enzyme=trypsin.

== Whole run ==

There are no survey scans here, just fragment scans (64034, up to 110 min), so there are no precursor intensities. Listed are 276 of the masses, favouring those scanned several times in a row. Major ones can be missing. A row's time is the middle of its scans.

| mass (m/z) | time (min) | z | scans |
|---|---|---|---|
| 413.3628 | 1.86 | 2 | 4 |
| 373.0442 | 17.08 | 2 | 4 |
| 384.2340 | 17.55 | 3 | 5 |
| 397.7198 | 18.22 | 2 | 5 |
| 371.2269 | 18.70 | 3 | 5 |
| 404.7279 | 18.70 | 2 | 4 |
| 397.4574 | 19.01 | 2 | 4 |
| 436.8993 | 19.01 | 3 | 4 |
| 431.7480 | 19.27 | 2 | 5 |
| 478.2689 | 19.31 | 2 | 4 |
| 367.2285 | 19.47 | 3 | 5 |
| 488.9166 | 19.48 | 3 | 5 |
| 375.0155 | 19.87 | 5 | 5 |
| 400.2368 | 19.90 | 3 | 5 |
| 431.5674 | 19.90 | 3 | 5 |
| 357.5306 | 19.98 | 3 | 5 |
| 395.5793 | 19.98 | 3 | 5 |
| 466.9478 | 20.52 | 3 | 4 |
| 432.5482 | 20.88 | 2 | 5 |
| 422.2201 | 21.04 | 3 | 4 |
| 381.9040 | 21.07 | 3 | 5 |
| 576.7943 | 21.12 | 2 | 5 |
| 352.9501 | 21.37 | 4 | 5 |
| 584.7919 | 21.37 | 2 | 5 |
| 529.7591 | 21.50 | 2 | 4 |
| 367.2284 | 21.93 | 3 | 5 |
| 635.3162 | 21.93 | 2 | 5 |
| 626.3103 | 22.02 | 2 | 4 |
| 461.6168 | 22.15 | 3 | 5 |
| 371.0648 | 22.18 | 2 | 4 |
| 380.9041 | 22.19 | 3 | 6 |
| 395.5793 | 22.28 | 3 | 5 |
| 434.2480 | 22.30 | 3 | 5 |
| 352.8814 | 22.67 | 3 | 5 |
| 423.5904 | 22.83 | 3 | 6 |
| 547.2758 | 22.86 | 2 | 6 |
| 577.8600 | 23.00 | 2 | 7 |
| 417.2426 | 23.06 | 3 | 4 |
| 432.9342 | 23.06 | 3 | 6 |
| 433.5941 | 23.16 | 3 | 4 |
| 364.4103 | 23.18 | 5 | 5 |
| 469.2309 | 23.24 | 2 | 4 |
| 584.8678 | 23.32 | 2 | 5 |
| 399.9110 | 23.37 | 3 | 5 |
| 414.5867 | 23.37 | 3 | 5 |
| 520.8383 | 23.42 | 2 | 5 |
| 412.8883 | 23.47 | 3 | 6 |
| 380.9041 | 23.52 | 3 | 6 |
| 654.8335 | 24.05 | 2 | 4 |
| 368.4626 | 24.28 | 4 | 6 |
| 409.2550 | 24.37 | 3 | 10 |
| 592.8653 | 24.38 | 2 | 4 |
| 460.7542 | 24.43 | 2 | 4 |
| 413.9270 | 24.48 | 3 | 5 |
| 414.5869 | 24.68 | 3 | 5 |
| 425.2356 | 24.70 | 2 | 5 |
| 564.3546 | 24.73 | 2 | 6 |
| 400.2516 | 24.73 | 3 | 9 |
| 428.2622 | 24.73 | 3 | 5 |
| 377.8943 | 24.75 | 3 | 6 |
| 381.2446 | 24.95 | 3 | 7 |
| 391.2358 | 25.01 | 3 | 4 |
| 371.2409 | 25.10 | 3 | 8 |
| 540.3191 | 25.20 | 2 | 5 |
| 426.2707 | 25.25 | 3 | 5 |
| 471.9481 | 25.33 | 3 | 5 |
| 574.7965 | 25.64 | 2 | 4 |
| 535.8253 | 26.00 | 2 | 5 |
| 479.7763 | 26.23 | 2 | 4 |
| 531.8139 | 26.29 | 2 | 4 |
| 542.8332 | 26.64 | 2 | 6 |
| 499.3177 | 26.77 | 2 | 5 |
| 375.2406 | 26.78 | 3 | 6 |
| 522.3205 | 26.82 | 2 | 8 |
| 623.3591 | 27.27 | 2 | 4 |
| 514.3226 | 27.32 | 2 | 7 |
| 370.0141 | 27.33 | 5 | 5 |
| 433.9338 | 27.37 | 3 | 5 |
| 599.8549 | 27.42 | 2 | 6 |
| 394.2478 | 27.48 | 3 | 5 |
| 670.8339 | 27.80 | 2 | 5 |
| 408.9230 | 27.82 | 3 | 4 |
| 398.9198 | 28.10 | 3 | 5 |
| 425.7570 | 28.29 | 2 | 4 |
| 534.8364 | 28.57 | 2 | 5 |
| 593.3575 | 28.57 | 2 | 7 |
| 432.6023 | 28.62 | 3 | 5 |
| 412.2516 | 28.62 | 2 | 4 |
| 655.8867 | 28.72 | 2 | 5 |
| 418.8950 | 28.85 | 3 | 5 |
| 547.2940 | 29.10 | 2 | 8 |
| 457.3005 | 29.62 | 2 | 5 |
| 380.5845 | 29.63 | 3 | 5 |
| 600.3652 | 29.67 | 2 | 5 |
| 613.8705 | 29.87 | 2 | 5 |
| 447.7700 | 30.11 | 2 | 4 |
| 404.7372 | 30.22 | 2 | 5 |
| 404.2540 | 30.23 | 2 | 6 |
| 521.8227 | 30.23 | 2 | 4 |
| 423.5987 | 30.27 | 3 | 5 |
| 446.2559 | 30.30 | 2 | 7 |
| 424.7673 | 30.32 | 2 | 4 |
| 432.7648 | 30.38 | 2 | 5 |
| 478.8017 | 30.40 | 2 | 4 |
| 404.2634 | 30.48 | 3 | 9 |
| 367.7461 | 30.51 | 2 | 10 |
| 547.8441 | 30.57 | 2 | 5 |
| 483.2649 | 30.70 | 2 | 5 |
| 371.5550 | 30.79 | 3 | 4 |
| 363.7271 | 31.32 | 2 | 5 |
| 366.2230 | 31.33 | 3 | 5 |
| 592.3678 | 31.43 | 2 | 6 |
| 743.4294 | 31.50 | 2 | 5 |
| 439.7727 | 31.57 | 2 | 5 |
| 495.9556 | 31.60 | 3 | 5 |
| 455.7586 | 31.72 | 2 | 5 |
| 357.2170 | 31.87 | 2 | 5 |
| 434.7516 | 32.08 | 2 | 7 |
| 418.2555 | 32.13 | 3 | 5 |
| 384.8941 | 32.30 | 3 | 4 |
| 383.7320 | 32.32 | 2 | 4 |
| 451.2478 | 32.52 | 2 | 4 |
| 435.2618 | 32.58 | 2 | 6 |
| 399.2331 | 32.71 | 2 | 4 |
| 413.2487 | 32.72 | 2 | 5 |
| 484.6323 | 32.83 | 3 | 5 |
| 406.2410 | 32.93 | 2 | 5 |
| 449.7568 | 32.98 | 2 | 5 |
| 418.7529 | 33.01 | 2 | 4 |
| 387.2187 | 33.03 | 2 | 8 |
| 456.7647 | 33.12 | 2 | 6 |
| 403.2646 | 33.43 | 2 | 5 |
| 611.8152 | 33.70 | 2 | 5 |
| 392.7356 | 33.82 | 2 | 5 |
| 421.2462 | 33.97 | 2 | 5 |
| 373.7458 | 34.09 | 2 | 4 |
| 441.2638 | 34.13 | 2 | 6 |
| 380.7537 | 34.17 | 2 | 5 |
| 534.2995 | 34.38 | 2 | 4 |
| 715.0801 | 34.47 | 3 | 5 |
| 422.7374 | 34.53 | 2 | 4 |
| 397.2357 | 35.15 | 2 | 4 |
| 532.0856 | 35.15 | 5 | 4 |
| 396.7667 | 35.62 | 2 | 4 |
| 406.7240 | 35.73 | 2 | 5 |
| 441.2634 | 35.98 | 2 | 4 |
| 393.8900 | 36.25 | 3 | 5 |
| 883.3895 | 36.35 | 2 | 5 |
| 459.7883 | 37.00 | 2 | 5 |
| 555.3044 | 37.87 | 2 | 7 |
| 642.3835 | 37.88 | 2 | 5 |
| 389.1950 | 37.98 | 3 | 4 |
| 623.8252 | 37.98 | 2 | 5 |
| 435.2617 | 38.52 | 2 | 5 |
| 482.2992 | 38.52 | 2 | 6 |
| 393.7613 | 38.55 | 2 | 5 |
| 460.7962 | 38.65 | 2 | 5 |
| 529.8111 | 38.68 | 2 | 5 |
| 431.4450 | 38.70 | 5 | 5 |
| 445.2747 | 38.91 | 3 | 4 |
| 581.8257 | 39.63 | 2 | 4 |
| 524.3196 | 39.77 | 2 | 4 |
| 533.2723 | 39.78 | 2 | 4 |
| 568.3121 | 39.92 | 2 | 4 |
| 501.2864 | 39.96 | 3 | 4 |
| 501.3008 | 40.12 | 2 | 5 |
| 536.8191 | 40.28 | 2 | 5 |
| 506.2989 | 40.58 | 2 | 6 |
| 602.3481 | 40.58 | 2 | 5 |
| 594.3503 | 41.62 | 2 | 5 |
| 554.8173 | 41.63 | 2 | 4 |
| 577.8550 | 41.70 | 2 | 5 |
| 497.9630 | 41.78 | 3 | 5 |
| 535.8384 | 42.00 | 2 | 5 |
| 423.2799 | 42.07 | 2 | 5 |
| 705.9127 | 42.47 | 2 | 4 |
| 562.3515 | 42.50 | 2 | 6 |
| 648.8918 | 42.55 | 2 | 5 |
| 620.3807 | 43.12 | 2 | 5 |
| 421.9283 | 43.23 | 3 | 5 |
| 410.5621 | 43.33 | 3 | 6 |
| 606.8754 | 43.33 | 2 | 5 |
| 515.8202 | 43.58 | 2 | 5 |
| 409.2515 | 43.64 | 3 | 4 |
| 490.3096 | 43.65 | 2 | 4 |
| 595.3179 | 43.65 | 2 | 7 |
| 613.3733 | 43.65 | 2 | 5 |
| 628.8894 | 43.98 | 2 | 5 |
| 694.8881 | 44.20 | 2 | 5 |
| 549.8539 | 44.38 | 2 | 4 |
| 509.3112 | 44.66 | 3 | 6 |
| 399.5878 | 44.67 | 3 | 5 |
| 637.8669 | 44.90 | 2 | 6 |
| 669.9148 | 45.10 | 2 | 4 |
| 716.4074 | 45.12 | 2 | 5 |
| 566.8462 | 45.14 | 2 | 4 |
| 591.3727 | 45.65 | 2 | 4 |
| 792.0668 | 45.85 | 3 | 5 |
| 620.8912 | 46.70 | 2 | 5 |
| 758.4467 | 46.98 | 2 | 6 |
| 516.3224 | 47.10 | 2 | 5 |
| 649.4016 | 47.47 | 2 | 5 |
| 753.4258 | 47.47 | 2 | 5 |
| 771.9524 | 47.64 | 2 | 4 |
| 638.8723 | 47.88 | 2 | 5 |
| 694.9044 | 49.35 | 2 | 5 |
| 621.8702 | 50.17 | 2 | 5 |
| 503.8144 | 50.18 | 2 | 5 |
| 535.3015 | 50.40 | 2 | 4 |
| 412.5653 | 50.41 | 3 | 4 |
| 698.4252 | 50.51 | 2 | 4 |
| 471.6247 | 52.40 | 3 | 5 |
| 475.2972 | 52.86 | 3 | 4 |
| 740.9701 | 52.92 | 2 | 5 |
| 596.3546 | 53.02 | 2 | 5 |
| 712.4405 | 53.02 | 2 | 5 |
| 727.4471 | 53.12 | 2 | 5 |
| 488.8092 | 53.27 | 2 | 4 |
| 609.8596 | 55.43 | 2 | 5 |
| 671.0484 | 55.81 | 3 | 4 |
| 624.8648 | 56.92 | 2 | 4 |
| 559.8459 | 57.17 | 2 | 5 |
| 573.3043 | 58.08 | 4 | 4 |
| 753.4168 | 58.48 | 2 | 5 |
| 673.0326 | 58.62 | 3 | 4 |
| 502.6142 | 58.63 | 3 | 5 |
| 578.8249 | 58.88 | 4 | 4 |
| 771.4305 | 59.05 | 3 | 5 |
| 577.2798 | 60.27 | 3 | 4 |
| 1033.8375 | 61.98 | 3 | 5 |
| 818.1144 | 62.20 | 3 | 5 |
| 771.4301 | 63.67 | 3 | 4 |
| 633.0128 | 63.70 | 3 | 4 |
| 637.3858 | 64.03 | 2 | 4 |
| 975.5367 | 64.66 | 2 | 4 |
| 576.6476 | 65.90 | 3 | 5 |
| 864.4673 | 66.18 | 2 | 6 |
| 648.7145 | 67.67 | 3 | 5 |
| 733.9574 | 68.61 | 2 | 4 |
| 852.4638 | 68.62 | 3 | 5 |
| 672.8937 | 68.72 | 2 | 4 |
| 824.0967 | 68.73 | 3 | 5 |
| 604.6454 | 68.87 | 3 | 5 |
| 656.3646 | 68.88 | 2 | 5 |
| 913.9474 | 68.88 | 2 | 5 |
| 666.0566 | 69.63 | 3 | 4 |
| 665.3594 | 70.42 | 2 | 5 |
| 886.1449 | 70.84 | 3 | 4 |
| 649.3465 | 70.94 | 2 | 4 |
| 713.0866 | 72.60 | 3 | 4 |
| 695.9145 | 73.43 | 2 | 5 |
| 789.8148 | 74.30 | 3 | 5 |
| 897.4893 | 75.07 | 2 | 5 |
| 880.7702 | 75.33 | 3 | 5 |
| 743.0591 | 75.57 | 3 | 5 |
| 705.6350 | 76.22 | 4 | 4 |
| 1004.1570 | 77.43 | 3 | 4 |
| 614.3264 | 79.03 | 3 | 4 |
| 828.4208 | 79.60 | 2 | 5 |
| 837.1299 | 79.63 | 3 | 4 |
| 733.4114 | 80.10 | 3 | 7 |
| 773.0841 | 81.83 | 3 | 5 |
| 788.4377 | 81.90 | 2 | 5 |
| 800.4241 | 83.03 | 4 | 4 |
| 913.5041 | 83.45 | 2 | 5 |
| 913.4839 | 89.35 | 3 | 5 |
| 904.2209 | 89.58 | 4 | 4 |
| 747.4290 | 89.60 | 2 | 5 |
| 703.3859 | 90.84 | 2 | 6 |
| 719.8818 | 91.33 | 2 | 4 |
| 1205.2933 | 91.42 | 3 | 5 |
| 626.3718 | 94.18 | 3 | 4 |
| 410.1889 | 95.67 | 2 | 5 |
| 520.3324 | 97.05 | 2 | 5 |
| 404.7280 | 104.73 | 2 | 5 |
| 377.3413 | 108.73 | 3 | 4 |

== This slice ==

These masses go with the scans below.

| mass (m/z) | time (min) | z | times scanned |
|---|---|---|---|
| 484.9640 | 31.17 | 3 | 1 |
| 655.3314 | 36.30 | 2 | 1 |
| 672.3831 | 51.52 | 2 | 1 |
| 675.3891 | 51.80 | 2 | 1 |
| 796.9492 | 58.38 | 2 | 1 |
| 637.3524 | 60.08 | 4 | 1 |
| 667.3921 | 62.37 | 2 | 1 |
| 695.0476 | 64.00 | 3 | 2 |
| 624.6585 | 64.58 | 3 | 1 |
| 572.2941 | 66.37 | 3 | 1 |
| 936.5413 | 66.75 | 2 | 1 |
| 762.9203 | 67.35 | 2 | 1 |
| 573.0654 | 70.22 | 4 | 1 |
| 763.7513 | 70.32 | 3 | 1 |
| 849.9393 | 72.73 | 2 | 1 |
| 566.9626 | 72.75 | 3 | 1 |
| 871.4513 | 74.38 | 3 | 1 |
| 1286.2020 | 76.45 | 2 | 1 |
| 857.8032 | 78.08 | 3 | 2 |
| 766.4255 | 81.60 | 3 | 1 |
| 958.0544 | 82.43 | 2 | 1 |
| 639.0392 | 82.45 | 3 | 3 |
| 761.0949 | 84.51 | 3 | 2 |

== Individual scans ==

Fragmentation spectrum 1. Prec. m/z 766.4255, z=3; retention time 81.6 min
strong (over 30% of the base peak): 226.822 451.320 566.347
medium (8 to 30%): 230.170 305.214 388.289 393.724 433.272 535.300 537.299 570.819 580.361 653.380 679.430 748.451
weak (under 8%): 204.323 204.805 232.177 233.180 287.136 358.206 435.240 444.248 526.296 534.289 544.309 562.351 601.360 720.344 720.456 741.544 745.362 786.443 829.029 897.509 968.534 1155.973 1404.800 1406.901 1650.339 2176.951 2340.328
Suggested sequence: [TMTpro]-QPANATVTAIEM[Oxidation]AVEK[TMTpro]
How sure: high
Annotated peaks: 287.14: int NAT, 305.21: cleaved tag, 433.27: b1, 451.32: y1, 562.35: y2-H2O, 580.36: y2, 601.36: b3, 679.43: y3, 786.44: b5, 897.51: y5, 968.53: b7-H2O

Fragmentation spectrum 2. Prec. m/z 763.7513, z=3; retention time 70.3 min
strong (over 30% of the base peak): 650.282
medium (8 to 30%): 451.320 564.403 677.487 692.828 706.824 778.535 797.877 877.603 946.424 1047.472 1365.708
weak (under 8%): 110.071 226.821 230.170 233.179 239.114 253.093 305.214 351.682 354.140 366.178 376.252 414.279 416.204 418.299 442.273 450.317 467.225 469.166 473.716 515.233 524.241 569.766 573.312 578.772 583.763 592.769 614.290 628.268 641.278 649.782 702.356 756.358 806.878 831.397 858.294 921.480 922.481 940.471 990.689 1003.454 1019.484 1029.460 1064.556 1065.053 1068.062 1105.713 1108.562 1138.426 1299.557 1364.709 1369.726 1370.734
Suggested sequence: [TMTpro]-HMEEDTHDLVTLIK[TMTpro]
How sure: very high
Annotated peaks: 110.07: immonium H, 239.11: int TH, 253.09: int HD, 305.21: cleaved tag, 351.68: b3^2+, 354.14: int DTH, 366.18: int HDL, 414.28: a1, 416.20: b4^2+, 442.27: b1, 451.32: y1, 467.23: int THDL, 469.17: int DTHD, 473.72: b5^2+, 515.23: b6-H2O^2+, 524.24: b6^2+, 564.40: y2, 573.31: b2, 583.76: b7-H2O^2+, 592.77: b7^2+, 641.28: b8-H2O^2+, 650.28: b8^2+, 677.49: y3, 702.36: b3, 706.82: b9^2+, 756.36: b10^2+, 778.54: y4, 797.88: b11-H2O^2+, 806.88: b11^2+, 831.40: b4, 877.60: y5, 946.42: b5, 990.69: y6, 1019.48: a6, 1029.46: b6-H2O, 1047.47: b6, 1105.71: y7, 1299.56: b8

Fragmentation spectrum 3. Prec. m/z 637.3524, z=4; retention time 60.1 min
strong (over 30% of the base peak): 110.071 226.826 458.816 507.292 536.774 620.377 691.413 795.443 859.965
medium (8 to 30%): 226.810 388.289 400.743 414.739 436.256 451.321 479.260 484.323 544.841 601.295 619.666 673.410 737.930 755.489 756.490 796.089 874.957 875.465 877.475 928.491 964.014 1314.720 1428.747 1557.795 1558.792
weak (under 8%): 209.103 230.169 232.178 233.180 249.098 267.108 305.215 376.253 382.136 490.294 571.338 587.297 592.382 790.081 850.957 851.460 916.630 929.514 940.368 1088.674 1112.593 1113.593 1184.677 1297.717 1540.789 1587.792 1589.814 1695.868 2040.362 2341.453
Suggested sequence: [TMTpro]-MALAHEDESGIGDK[TMTpro]PLVR
How sure: very high
Annotated peaks: 110.07: immonium H, 209.10: int AH, 249.10: int HE-H2O, 267.11: int HE, 305.22: cleaved tag, 382.14: int HED, 414.74: b5^2+, 436.26: b1, 458.82: y5^2+, 479.26: b6^2+, 484.32: y4, 507.29: b2, 536.77: b7^2+, 544.84: y7^2+, 592.38: a3, 601.30: b8^2+, 620.38: b3, 673.41: y10^2+, 691.41: b4, 737.93: y11^2+, 795.44: y12^2+, 850.96: y13-H2O^2+, 851.46: y13-NH3^2+, 859.97: y13^2+, 916.63: y5, 928.49: y14^2+, 964.01: y15^2+, 1088.67: y7

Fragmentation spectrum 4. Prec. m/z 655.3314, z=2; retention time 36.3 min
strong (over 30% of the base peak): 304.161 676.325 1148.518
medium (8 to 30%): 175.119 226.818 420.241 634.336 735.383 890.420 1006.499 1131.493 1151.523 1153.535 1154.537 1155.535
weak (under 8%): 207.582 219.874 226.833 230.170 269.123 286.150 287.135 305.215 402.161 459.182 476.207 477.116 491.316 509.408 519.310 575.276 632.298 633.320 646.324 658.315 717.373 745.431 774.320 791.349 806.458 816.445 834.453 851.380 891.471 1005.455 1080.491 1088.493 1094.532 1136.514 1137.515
Suggested sequence: [TMTpro]-DVDTVGDER
How sure: very high
Annotated peaks: 175.12: y1, 286.15: y2-H2O, 287.14: y2-NH3, 304.16: y2, 305.22: cleaved tag, 402.16: y3-NH3, 420.24: b1, 459.18: y4-NH3, 476.21: y4, 491.32: a2, 519.31: b2, 575.28: y5, 634.34: b3, 646.32: p-H2O^2+, 658.32: y6-H2O, 676.33: y6, 717.37: b4-H2O, 735.38: b4, 774.32: y7-NH3, 791.35: y7, 806.46: a5, 816.45: b5-H2O, 834.45: b5, 890.42: y8, 891.47: b6, 1006.50: b7

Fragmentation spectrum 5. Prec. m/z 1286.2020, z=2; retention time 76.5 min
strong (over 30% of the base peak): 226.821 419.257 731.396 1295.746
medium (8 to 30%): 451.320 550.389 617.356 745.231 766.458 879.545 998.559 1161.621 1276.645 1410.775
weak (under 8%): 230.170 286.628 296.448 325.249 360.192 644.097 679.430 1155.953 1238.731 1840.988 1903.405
Suggested sequence: [TMTpro]-NPTNPGLYN[Deamidated]GPYVISEVK[TMTpro]
How sure: very high
Annotated peaks: 360.19: int PYV, 419.26: b1, 451.32: y1, 550.39: y2, 617.36: b3, 679.43: y3, 731.40: b4, 766.46: y4, 879.55: y5, 998.56: b7, 1161.62: b8, 1238.73: y8, 1276.65: b9, 1295.75: y9, 1410.78: y10, 1840.99: y14

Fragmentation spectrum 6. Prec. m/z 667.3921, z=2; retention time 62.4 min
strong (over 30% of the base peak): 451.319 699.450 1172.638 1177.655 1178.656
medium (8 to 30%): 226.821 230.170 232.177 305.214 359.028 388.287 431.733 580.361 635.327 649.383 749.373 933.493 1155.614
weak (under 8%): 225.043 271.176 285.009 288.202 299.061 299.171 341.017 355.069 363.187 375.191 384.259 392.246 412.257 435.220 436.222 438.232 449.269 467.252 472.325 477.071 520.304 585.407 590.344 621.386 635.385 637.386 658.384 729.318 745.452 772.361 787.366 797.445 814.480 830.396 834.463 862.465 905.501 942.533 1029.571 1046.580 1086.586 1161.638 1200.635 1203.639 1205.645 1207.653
Suggested sequence: [TMTpro]-SGADNLALLR
How sure: very high
Annotated peaks: 271.18: y2-NH3, 288.20: y2, 299.17: int NLA, 305.21: cleaved tag, 384.26: y3-NH3, 392.25: b1, 412.26: int NLAL, 449.27: b2, 472.33: y4, 520.30: b3, 585.41: y5, 635.33: b4, 658.38: p-H2O^2+, 699.45: y6, 749.37: b5, 797.45: y7-NH3, 814.48: y7, 834.46: a6, 862.47: b6, 905.50: a7, 933.49: b7, 942.53: y9, 1046.58: b8

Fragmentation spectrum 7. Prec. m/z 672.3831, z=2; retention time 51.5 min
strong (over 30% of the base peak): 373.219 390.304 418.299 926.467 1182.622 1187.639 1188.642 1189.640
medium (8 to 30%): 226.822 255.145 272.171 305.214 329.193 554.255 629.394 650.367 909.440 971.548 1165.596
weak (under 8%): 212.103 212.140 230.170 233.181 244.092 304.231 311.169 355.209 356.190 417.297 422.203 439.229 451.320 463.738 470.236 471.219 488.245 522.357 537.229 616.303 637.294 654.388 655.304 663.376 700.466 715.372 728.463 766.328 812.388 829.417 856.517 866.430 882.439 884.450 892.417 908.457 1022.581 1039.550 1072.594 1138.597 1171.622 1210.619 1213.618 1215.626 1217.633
Suggested sequence: [TMTpro]-IPNVQDTPR
How sure: very high
Annotated peaks: 212.10: int PN, 244.09: int QD, 255.15: y2-NH3, 272.17: y2, 305.21: cleaved tag, 311.17: int PNV, 355.21: y3-H2O, 356.19: y3-NH3, 373.22: y3, 390.30: a1, 418.30: b1, 439.23: int PNVQ, 463.74: y8^2+, 470.24: y4-H2O, 471.22: y4-NH3, 488.25: y4, 554.26: int PNVQD, 616.30: y5, 629.39: b3, 655.30: int PNVQDT, 663.38: p-H2O^2+, 700.47: a4, 715.37: y6, 728.46: b4, 812.39: y7-NH3, 829.42: y7, 856.52: b5, 908.46: y8-H2O, 909.44: y8-NH3, 926.47: y8, 971.55: b6, 1072.59: b7

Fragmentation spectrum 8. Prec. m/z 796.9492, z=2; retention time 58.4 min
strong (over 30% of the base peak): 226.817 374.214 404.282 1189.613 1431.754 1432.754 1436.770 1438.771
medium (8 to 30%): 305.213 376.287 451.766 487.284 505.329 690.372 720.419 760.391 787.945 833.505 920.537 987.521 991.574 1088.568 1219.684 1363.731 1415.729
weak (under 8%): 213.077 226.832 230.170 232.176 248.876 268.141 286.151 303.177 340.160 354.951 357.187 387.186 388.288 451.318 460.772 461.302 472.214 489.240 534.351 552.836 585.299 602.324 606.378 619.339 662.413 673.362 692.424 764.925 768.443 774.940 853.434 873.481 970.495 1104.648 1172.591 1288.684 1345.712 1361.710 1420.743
Suggested sequence: [TMTpro]-VTTNISALN[Deamidated]AQR
How sure: low
Runners-up: [TMTpro]-VTTNISAIN[Deamidated]AQR, low
Annotated peaks, taking the likeliest candidate: 286.15: y2-NH3, 303.18: y2, 305.21: cleaved tag, 357.19: y3-NH3, 374.21: y3, 376.29: a1, 387.19: int SALN[Deamidated], 404.28: b1, 472.21: y4-NH3, 489.24: y4, 505.33: b2, 585.30: y5-NH3, 602.32: y5, 606.38: b3, 673.36: y6, 692.42: a4, 720.42: b4, 760.39: y7, 787.95: p-H2O^2+, 833.51: b5, 873.48: y8, 920.54: b6, 970.50: y9-NH3, 987.52: y9, 991.57: b7, 1088.57: y10, 1104.65: b8, 1172.59: y11-NH3, 1189.61: y11, 1219.68: b9

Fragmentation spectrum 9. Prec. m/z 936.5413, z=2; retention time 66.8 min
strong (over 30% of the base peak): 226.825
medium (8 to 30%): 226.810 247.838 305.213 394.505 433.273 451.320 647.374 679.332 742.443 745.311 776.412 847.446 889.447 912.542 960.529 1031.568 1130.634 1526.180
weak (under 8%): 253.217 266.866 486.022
Suggested sequence: [TMTpro]-QVDEALAVYQK[TMTpro]
How sure: very high
Annotated peaks: 305.21: cleaved tag, 433.27: b1, 451.32: y1, 647.37: b3, 742.44: y3, 776.41: b4, 847.45: b5, 912.54: y5, 960.53: b6, 1031.57: b7, 1130.63: b8

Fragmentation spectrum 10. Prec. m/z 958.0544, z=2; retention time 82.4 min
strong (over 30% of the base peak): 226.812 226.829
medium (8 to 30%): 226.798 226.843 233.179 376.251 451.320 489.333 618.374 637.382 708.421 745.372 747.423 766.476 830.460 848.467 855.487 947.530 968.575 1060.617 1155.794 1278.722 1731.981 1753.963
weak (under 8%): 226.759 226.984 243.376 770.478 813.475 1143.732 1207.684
Suggested sequence: [TMTpro]-ALEETVLFAGQ[Deamidated]K[TMTpro]
How sure: high
Annotated peaks: 376.25: b1, 451.32: y1, 489.33: b2, 618.37: b3, 637.38: y3, 708.42: y4, 747.42: b4, 830.46: b5-H2O, 848.47: b5, 855.49: y5, 947.53: b6, 968.58: y6, 1060.62: b7, 1207.68: b8, 1278.72: b9

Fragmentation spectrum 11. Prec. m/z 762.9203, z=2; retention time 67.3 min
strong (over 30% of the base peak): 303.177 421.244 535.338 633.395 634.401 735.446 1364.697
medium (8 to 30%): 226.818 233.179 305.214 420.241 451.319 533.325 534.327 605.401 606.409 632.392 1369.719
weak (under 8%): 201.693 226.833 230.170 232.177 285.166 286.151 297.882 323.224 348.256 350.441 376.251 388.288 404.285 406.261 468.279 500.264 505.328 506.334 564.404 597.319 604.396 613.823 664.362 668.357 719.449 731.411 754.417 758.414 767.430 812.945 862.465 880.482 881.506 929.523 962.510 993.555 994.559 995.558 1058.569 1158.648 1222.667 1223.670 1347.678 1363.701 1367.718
Suggested sequence: [TMTpro]-YEAVLNLDQR
How sure: very high
Annotated peaks: 285.17: y2-H2O, 286.15: y2-NH3, 303.18: y2, 305.21: cleaved tag, 420.24: y7-H2O^2+, 468.28: b1, 597.32: b2, 668.36: b3, 754.42: p-NH3^2+, 758.41: y6, 767.43: b4, 994.56: b6, 1222.67: b8

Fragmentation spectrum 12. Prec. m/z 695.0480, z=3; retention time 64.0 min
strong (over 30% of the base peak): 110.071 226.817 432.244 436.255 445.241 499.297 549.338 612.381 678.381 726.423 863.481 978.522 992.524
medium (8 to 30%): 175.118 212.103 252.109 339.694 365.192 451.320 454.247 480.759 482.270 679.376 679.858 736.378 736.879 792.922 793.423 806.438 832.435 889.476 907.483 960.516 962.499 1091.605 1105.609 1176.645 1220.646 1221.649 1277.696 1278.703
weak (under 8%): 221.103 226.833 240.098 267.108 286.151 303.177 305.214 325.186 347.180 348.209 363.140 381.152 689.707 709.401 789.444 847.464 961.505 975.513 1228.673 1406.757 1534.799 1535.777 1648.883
Suggested sequence: [TMTpro]-MLEQTALEHNIPVQR
How sure: very high
Annotated peaks: 110.07: immonium H, 175.12: y1, 252.11: int HN, 267.11: int EH, 286.15: y2-NH3, 303.18: y2, 305.21: cleaved tag, 325.19: int NIP, 363.14: int EHN-H2O, 365.19: int HNI, 381.15: int EHN, 432.24: y7^2+, 436.26: b1, 482.27: y4-NH3, 499.30: y4, 549.34: b2, 612.38: y5, 678.38: b3, 709.40: y6-NH3, 726.42: y6, 736.38: b10^2+, 736.88: b10^2+ 13C, 792.92: b11^2+, 793.42: b11^2+ 13C, 806.44: b4, 832.44: b12-H2O^2+, 863.48: y7, 889.48: b5-H2O, 907.48: b5, 960.52: b6-H2O, 978.52: b6, 992.52: y8, 1091.61: b7, 1105.61: y9, 1176.65: y10, 1220.65: b8, 1221.65: b8 13C, 1277.70: y11, 1278.70: y11 13C, 1534.80: y13

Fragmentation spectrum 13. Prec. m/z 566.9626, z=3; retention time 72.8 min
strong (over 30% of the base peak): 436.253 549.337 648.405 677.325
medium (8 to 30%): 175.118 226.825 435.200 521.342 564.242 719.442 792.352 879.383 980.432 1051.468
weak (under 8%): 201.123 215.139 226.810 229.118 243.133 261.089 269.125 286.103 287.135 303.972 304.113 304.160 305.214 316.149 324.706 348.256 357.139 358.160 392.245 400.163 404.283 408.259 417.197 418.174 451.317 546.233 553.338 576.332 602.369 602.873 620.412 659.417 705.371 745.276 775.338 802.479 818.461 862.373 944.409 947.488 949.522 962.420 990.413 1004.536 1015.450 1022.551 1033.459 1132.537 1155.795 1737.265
Suggested sequence: [TMTpro]-MLVATSDLEMER
How sure: very high
Annotated peaks: 175.12: y1, 201.12: int DL-CO, 215.14: int LE-CO, 229.12: int DL, 243.13: int LE, 261.09: int EM, 286.10: int TSD-H2O, 287.14: y2-NH3, 304.11: int TSD, 304.16: y2, 305.21: cleaved tag, 316.15: int SDL, 358.16: int DLE, 408.26: a1, 417.20: int TSDL, 418.17: y3-NH3, 435.20: y3, 436.25: b1, 521.34: a2, 546.23: y4-H2O, 549.34: b2, 564.24: y4, 620.41: a3, 648.41: b3, 677.33: y5, 719.44: b4, 792.35: y6, 802.48: b5-H2O, 879.38: y7, 962.42: y8-H2O, 980.43: y8, 1004.54: b7-H2O, 1022.55: b7, 1033.46: y9-H2O, 1051.47: y9

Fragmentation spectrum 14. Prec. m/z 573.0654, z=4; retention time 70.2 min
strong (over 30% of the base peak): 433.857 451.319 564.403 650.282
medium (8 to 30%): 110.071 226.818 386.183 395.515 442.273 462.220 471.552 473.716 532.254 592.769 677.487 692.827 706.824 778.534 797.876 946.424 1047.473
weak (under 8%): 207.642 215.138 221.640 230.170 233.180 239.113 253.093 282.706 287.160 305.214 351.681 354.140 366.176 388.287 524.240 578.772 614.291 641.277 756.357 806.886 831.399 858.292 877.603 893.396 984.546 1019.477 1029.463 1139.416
The same neutral mass as scan 2, in a different charge state and at about the same time. Recurring here: scan 2's b9^2+, b10^2+, b11^2+, y1, y2, y3, y4 and y5.
Suggested sequence: [TMTpro]-HMEEDTHDLVTLIK[TMTpro]
How sure: very high
Annotated peaks: 110.07: immonium H, 215.14: int TL, 221.64: b1^2+, 239.11: int TH, 253.09: int HD, 282.71: y2^2+, 287.16: b2^2+, 305.21: cleaved tag, 351.68: b3^2+, 354.14: int DTH, 366.18: int HDL, 395.52: b7^3+, 433.86: b8^3+, 442.27: b1, 451.32: y1, 471.55: b9^3+, 473.72: b5^2+, 524.24: b6^2+, 564.40: y2, 592.77: b7^2+, 641.28: b8-H2O^2+, 650.28: b8^2+, 677.49: y3, 706.82: b9^2+, 756.36: b10^2+, 778.53: y4, 797.88: b11-H2O^2+, 806.89: b11^2+, 831.40: b4, 877.60: y5, 946.42: b5, 1019.48: a6, 1029.46: b6-H2O, 1047.47: b6

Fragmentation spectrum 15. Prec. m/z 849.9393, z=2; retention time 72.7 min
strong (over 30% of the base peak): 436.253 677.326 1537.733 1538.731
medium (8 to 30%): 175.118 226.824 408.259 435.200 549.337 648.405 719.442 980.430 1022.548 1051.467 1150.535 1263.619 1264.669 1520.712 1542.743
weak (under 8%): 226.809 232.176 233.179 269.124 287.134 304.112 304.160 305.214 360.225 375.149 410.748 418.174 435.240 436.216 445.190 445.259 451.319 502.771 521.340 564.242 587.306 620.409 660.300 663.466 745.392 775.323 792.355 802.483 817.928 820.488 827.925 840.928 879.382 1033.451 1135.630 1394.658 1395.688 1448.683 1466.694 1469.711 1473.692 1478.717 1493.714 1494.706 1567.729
Same neutral mass as scan 13, in a different charge state and at about the same time. Shared peaks include scan 13's y2, y3, y4, y5, y6, y7, y8 and y9.
Suggested sequence: [TMTpro]-MLVATSDLEMER
How sure: very high
Annotated peaks: 175.12: y1, 287.13: y2-NH3, 304.11: int TSD, 304.16: y2, 305.21: cleaved tag, 375.15: int ATSD, 408.26: a1, 418.17: y3-NH3, 435.20: y3, 436.25: b1, 445.19: int SDLE, 521.34: a2, 549.34: b2, 564.24: y4, 620.41: a3, 648.41: b3, 660.30: y5-NH3, 677.33: y5, 719.44: b4, 775.32: y6-NH3, 792.36: y6, 802.48: b5-H2O, 820.49: b5, 840.93: p-H2O^2+, 879.38: y7, 980.43: y8, 1022.55: b7, 1033.45: y9-H2O, 1051.47: y9, 1135.63: b8, 1150.54: y10, 1263.62: y11, 1264.67: b9

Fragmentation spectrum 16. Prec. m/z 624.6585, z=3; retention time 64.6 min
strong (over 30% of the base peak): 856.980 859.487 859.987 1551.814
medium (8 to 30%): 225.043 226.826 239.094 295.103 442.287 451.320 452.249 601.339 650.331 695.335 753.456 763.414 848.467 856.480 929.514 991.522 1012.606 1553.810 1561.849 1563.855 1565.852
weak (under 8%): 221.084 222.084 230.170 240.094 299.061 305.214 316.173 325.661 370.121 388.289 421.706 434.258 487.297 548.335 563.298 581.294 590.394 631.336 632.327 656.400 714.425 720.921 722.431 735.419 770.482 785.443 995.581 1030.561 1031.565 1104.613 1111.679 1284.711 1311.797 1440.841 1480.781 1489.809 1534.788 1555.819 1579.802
Suggested sequence: [TMTpro]-M[Oxidation]ENFTTNLNQLAR
How sure: high
Annotated peaks: 305.21: cleaved tag, 452.25: b1, 487.30: y4, 581.29: b2, 601.34: y5, 631.34: b3-CH4SO, 695.34: b3, 714.43: y6, 929.51: y8, 1030.56: y9, 1031.57: y9 13C

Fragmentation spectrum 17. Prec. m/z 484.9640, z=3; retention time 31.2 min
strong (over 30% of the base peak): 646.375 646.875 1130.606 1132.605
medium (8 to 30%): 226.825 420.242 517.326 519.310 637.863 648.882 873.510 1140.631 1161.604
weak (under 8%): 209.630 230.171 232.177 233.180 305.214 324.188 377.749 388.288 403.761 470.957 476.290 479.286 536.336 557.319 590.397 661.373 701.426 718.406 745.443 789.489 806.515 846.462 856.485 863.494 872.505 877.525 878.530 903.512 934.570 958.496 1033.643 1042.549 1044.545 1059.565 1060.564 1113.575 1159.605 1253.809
Suggested sequence: [TMTpro]-DVQAQK[TMTpro]R
How sure: very high
Annotated peaks: 305.21: cleaved tag, 403.76: y4^2+, 420.24: b1, 479.29: p-NH3^3+, 517.33: y6^2+, 519.31: b2, 590.40: y2-NH3, 718.41: b4, 789.49: y4-NH3, 806.52: y4, 846.46: b5, 934.57: y5, 1033.64: y6

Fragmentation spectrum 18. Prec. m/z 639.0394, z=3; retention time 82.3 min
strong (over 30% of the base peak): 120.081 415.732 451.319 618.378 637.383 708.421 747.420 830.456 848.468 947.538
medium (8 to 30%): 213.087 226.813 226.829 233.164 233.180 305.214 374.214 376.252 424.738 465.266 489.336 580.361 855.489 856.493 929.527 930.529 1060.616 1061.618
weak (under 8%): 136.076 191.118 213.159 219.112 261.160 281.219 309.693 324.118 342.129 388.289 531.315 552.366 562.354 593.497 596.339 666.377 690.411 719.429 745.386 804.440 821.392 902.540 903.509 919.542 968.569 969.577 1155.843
The same neutral mass as scan 10, at another charge and at about the same time. The peaks in common include scan 10's b5, b6, b7, y1, y3, y4, y5 and y6.
Suggested sequence: [TMTpro]-ALEETVLFAGQ[Deamidated]K[TMTpro]
How sure: very high
Annotated peaks: 120.08: immonium F, 191.12: int FA-CO, 213.16: int VL, 219.11: int FA, 233.16: int LF-CO, 261.16: int LF, 305.21: cleaved tag, 376.25: b1, 451.32: y1, 489.34: b2, 562.35: y2-H2O, 580.36: y2, 618.38: b3, 637.38: y3, 690.41: y4-H2O, 708.42: y4, 719.43: a4, 747.42: b4, 830.46: b5-H2O, 848.47: b5, 855.49: y5, 856.49: y5 13C, 919.54: a6, 929.53: b6-H2O, 947.54: b6, 968.57: y6, 1060.62: b7

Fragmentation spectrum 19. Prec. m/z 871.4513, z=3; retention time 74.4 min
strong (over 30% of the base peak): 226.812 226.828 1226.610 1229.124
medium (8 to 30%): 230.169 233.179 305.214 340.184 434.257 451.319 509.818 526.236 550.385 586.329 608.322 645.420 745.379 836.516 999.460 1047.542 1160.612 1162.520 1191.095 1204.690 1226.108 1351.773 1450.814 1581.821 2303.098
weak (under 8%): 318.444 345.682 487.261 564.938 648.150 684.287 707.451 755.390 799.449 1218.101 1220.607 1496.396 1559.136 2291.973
Suggested sequence: [TMTpro]-ESSFDEYVFGEK[TMTpro]PLNSR
How sure: very high
Annotated peaks: 305.21: cleaved tag, 434.26: b1, 509.82: y6^2+, 586.33: y5, 608.32: b3, 755.39: b4, 999.46: b6, 1162.52: b7, 1204.69: y8, 1351.77: y9, 1450.81: y10

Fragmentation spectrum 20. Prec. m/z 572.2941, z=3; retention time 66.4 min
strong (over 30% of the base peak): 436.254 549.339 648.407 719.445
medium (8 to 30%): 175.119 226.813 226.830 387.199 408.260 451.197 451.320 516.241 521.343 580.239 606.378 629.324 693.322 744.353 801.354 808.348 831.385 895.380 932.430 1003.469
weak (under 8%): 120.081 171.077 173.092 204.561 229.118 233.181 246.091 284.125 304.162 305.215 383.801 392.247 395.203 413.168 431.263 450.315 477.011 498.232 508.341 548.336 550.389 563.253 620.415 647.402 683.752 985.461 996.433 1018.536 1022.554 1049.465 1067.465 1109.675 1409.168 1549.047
Compared with scan 13, this peptide measures about 15.99 Da heavier. The peaks in common include that scan's b1, b2, b3, b4, b7, y1 and y2. Shifted by that mass: scan 13's y3 to 451.20, y4 to 580.24, y5 to 693.32, y6 to 808.35, y7 to 895.38.
Suggested sequence: [TMTpro]-MLVATSDLEM[Oxidation]ER
How sure: very high
Annotated peaks: 173.09: int AT, 175.12: y1, 229.12: int DL, 304.16: y2, 305.22: cleaved tag, 387.20: y3-CH4SO, 408.26: a1, 436.25: b1, 451.20: y3, 516.24: y4-CH4SO, 521.34: a2, 549.34: b2, 580.24: y4, 620.42: a3, 629.32: y5-CH4SO, 648.41: b3, 693.32: y5, 719.45: b4, 744.35: y6-CH4SO, 808.35: y6, 831.39: y7-CH4SO, 895.38: y7, 932.43: y8-CH4SO, 996.43: y8, 1003.47: y9-CH4SO, 1022.55: b7, 1049.47: y9-H2O, 1067.47: y9

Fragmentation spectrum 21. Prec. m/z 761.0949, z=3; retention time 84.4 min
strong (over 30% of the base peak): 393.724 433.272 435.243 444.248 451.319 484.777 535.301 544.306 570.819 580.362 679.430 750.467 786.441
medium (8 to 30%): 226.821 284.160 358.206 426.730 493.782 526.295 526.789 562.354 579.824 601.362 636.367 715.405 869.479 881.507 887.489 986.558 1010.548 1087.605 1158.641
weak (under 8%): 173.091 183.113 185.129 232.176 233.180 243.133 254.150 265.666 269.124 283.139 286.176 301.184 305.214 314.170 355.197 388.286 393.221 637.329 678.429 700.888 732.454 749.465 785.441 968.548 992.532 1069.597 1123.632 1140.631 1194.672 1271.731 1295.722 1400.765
Compared with scan 1, this peptide measures about 15.99 Da lighter. Shared peaks include scan 1's b1, b3, b5, y1, y2 and y3. Moved by the same mass: scan 1's y5 to 881.51.
Suggested sequence: [TMTpro]-QPANATVTAIEMAVEK[TMTpro]
How sure: very high
Annotated peaks: 173.09: int AT, 185.13: int AI, 243.13: int IE, 283.14: int PAN, 286.18: int TAI, 305.21: cleaved tag, 314.17: int AIE, 433.27: b1, 451.32: y1, 562.35: y2-H2O, 580.36: y2, 601.36: b3, 679.43: y3, 715.41: b4, 732.45: y4-H2O, 750.47: y4, 786.44: b5, 869.48: b6-H2O, 881.51: y5, 887.49: b6, 968.55: b7-H2O, 986.56: b7, 992.53: y6-H2O, 1010.55: y6, 1069.60: b8-H2O, 1087.61: b8, 1123.63: y7, 1140.63: b9-H2O, 1158.64: b9, 1194.67: y8, 1271.73: b10, 1295.72: y9, 1400.77: b11

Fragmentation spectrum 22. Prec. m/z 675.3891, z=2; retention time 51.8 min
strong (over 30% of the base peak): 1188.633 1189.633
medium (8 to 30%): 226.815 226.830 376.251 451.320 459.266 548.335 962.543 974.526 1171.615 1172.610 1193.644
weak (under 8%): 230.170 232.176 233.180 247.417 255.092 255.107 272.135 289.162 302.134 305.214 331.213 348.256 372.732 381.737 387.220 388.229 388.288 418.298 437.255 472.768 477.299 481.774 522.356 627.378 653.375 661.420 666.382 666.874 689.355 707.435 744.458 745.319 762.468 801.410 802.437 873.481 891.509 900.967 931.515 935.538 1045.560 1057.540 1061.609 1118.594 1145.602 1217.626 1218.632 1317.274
Suggested sequence: [TMTpro]-ATALTEAVNR
How sure: very high
Annotated peaks: 272.14: y2-NH3, 289.16: y2, 302.13: int TEA, 305.21: cleaved tag, 348.26: a1, 376.25: b1, 387.22: int TALT, 388.23: y3, 459.27: y4, 477.30: b2, 548.34: b3, 661.42: b4, 666.38: p-H2O^2+, 666.87: p-NH3^2+, 689.36: y6, 744.46: b5-H2O, 762.47: b5, 802.44: y7, 873.48: y8, 891.51: b6, 962.54: b7, 974.53: y9, 1061.61: b8

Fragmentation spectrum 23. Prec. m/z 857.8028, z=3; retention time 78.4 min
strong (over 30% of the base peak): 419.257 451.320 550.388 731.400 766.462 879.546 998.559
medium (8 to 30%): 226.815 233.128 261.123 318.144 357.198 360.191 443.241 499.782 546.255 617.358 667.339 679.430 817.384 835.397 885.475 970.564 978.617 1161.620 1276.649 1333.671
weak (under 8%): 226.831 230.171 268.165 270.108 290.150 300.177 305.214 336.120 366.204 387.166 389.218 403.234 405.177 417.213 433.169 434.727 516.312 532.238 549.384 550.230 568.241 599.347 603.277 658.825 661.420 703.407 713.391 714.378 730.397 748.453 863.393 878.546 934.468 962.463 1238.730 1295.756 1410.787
The same neutral mass as scan 5, at another charge, but 2 min later. Recurring here: scan 5's y1, y2, y3, y4, y5, y8, y9 and y10.
Suggested sequence: [TMTpro]-NPTNPGLYN[Deamidated]GPYVISEVK[TMTpro]
How sure: very high
Annotated peaks: 233.13: int PY-CO, 261.12: int PY, 268.17: int PGL, 270.11: int N[Deamidated]GP, 305.21: cleaved tag, 318.14: int GPY, 336.12: int YN[Deamidated]G, 360.19: int PYV, 417.21: int GPYV, 419.26: b1, 433.17: int YN[Deamidated]GP, 451.32: y1, 516.31: b2, 546.26: int PGLYN[Deamidated], 550.39: y2, 599.35: b3-H2O, 603.28: int PGLYN[Deamidated]G, 617.36: b3, 661.42: y3-H2O, 679.43: y3, 703.41: a4, 713.39: b4-H2O, 714.38: b4-NH3, 731.40: b4, 748.45: y4-H2O, 766.46: y4, 879.55: y5, 885.48: b6, 970.56: a7, 978.62: y6, 998.56: b7, 1161.62: b8, 1238.73: y8, 1276.65: b9, 1295.76: y9, 1333.67: b10, 1410.79: y10

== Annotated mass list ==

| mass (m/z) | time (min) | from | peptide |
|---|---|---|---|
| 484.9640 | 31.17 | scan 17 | [TMTpro]-DVQAQK[TMTpro]R |
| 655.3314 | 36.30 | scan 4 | [TMTpro]-DVDTVGDER |
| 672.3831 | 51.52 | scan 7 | [TMTpro]-IPNVQDTPR |
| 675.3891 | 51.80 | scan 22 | [TMTpro]-ATALTEAVNR |
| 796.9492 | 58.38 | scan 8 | [TMTpro]-VTTNISALN[Deamidated]AQR (I or L uncertain) |
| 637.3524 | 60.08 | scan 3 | [TMTpro]-MALAHEDESGIGDK[TMTpro]PLVR |
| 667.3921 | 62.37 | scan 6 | [TMTpro]-SGADNLALLR |
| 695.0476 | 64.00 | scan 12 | [TMTpro]-MLEQTALEHNIPVQR |
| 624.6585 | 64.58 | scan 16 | [TMTpro]-M[Oxidation]ENFTTNLNQLAR |
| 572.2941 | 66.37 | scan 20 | [TMTpro]-MLVATSDLEM[Oxidation]ER |
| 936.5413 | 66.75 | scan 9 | [TMTpro]-QVDEALAVYQK[TMTpro] |
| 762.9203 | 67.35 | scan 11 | [TMTpro]-YEAVLNLDQR |
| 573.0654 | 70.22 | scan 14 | [TMTpro]-HMEEDTHDLVTLIK[TMTpro] |
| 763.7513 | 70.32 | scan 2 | [TMTpro]-HMEEDTHDLVTLIK[TMTpro] |
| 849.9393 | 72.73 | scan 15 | [TMTpro]-MLVATSDLEMER |
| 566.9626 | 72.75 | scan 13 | [TMTpro]-MLVATSDLEMER |
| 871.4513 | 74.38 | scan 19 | [TMTpro]-ESSFDEYVFGEK[TMTpro]PLNSR |
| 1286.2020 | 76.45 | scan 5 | [TMTpro]-NPTNPGLYN[Deamidated]GPYVISEVK[TMTpro] |
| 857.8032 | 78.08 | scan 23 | [TMTpro]-NPTNPGLYN[Deamidated]GPYVISEVK[TMTpro] |
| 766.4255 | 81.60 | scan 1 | [TMTpro]-QPANATVTAIEM[Oxidation]AVEK[TMTpro] |
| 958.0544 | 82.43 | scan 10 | [TMTpro]-ALEETVLFAGQ[Deamidated]K[TMTpro] |
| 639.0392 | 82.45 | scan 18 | [TMTpro]-ALEETVLFAGQ[Deamidated]K[TMTpro] |
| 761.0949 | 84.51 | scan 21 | [TMTpro]-QPANATVTAIEMAVEK[TMTpro] |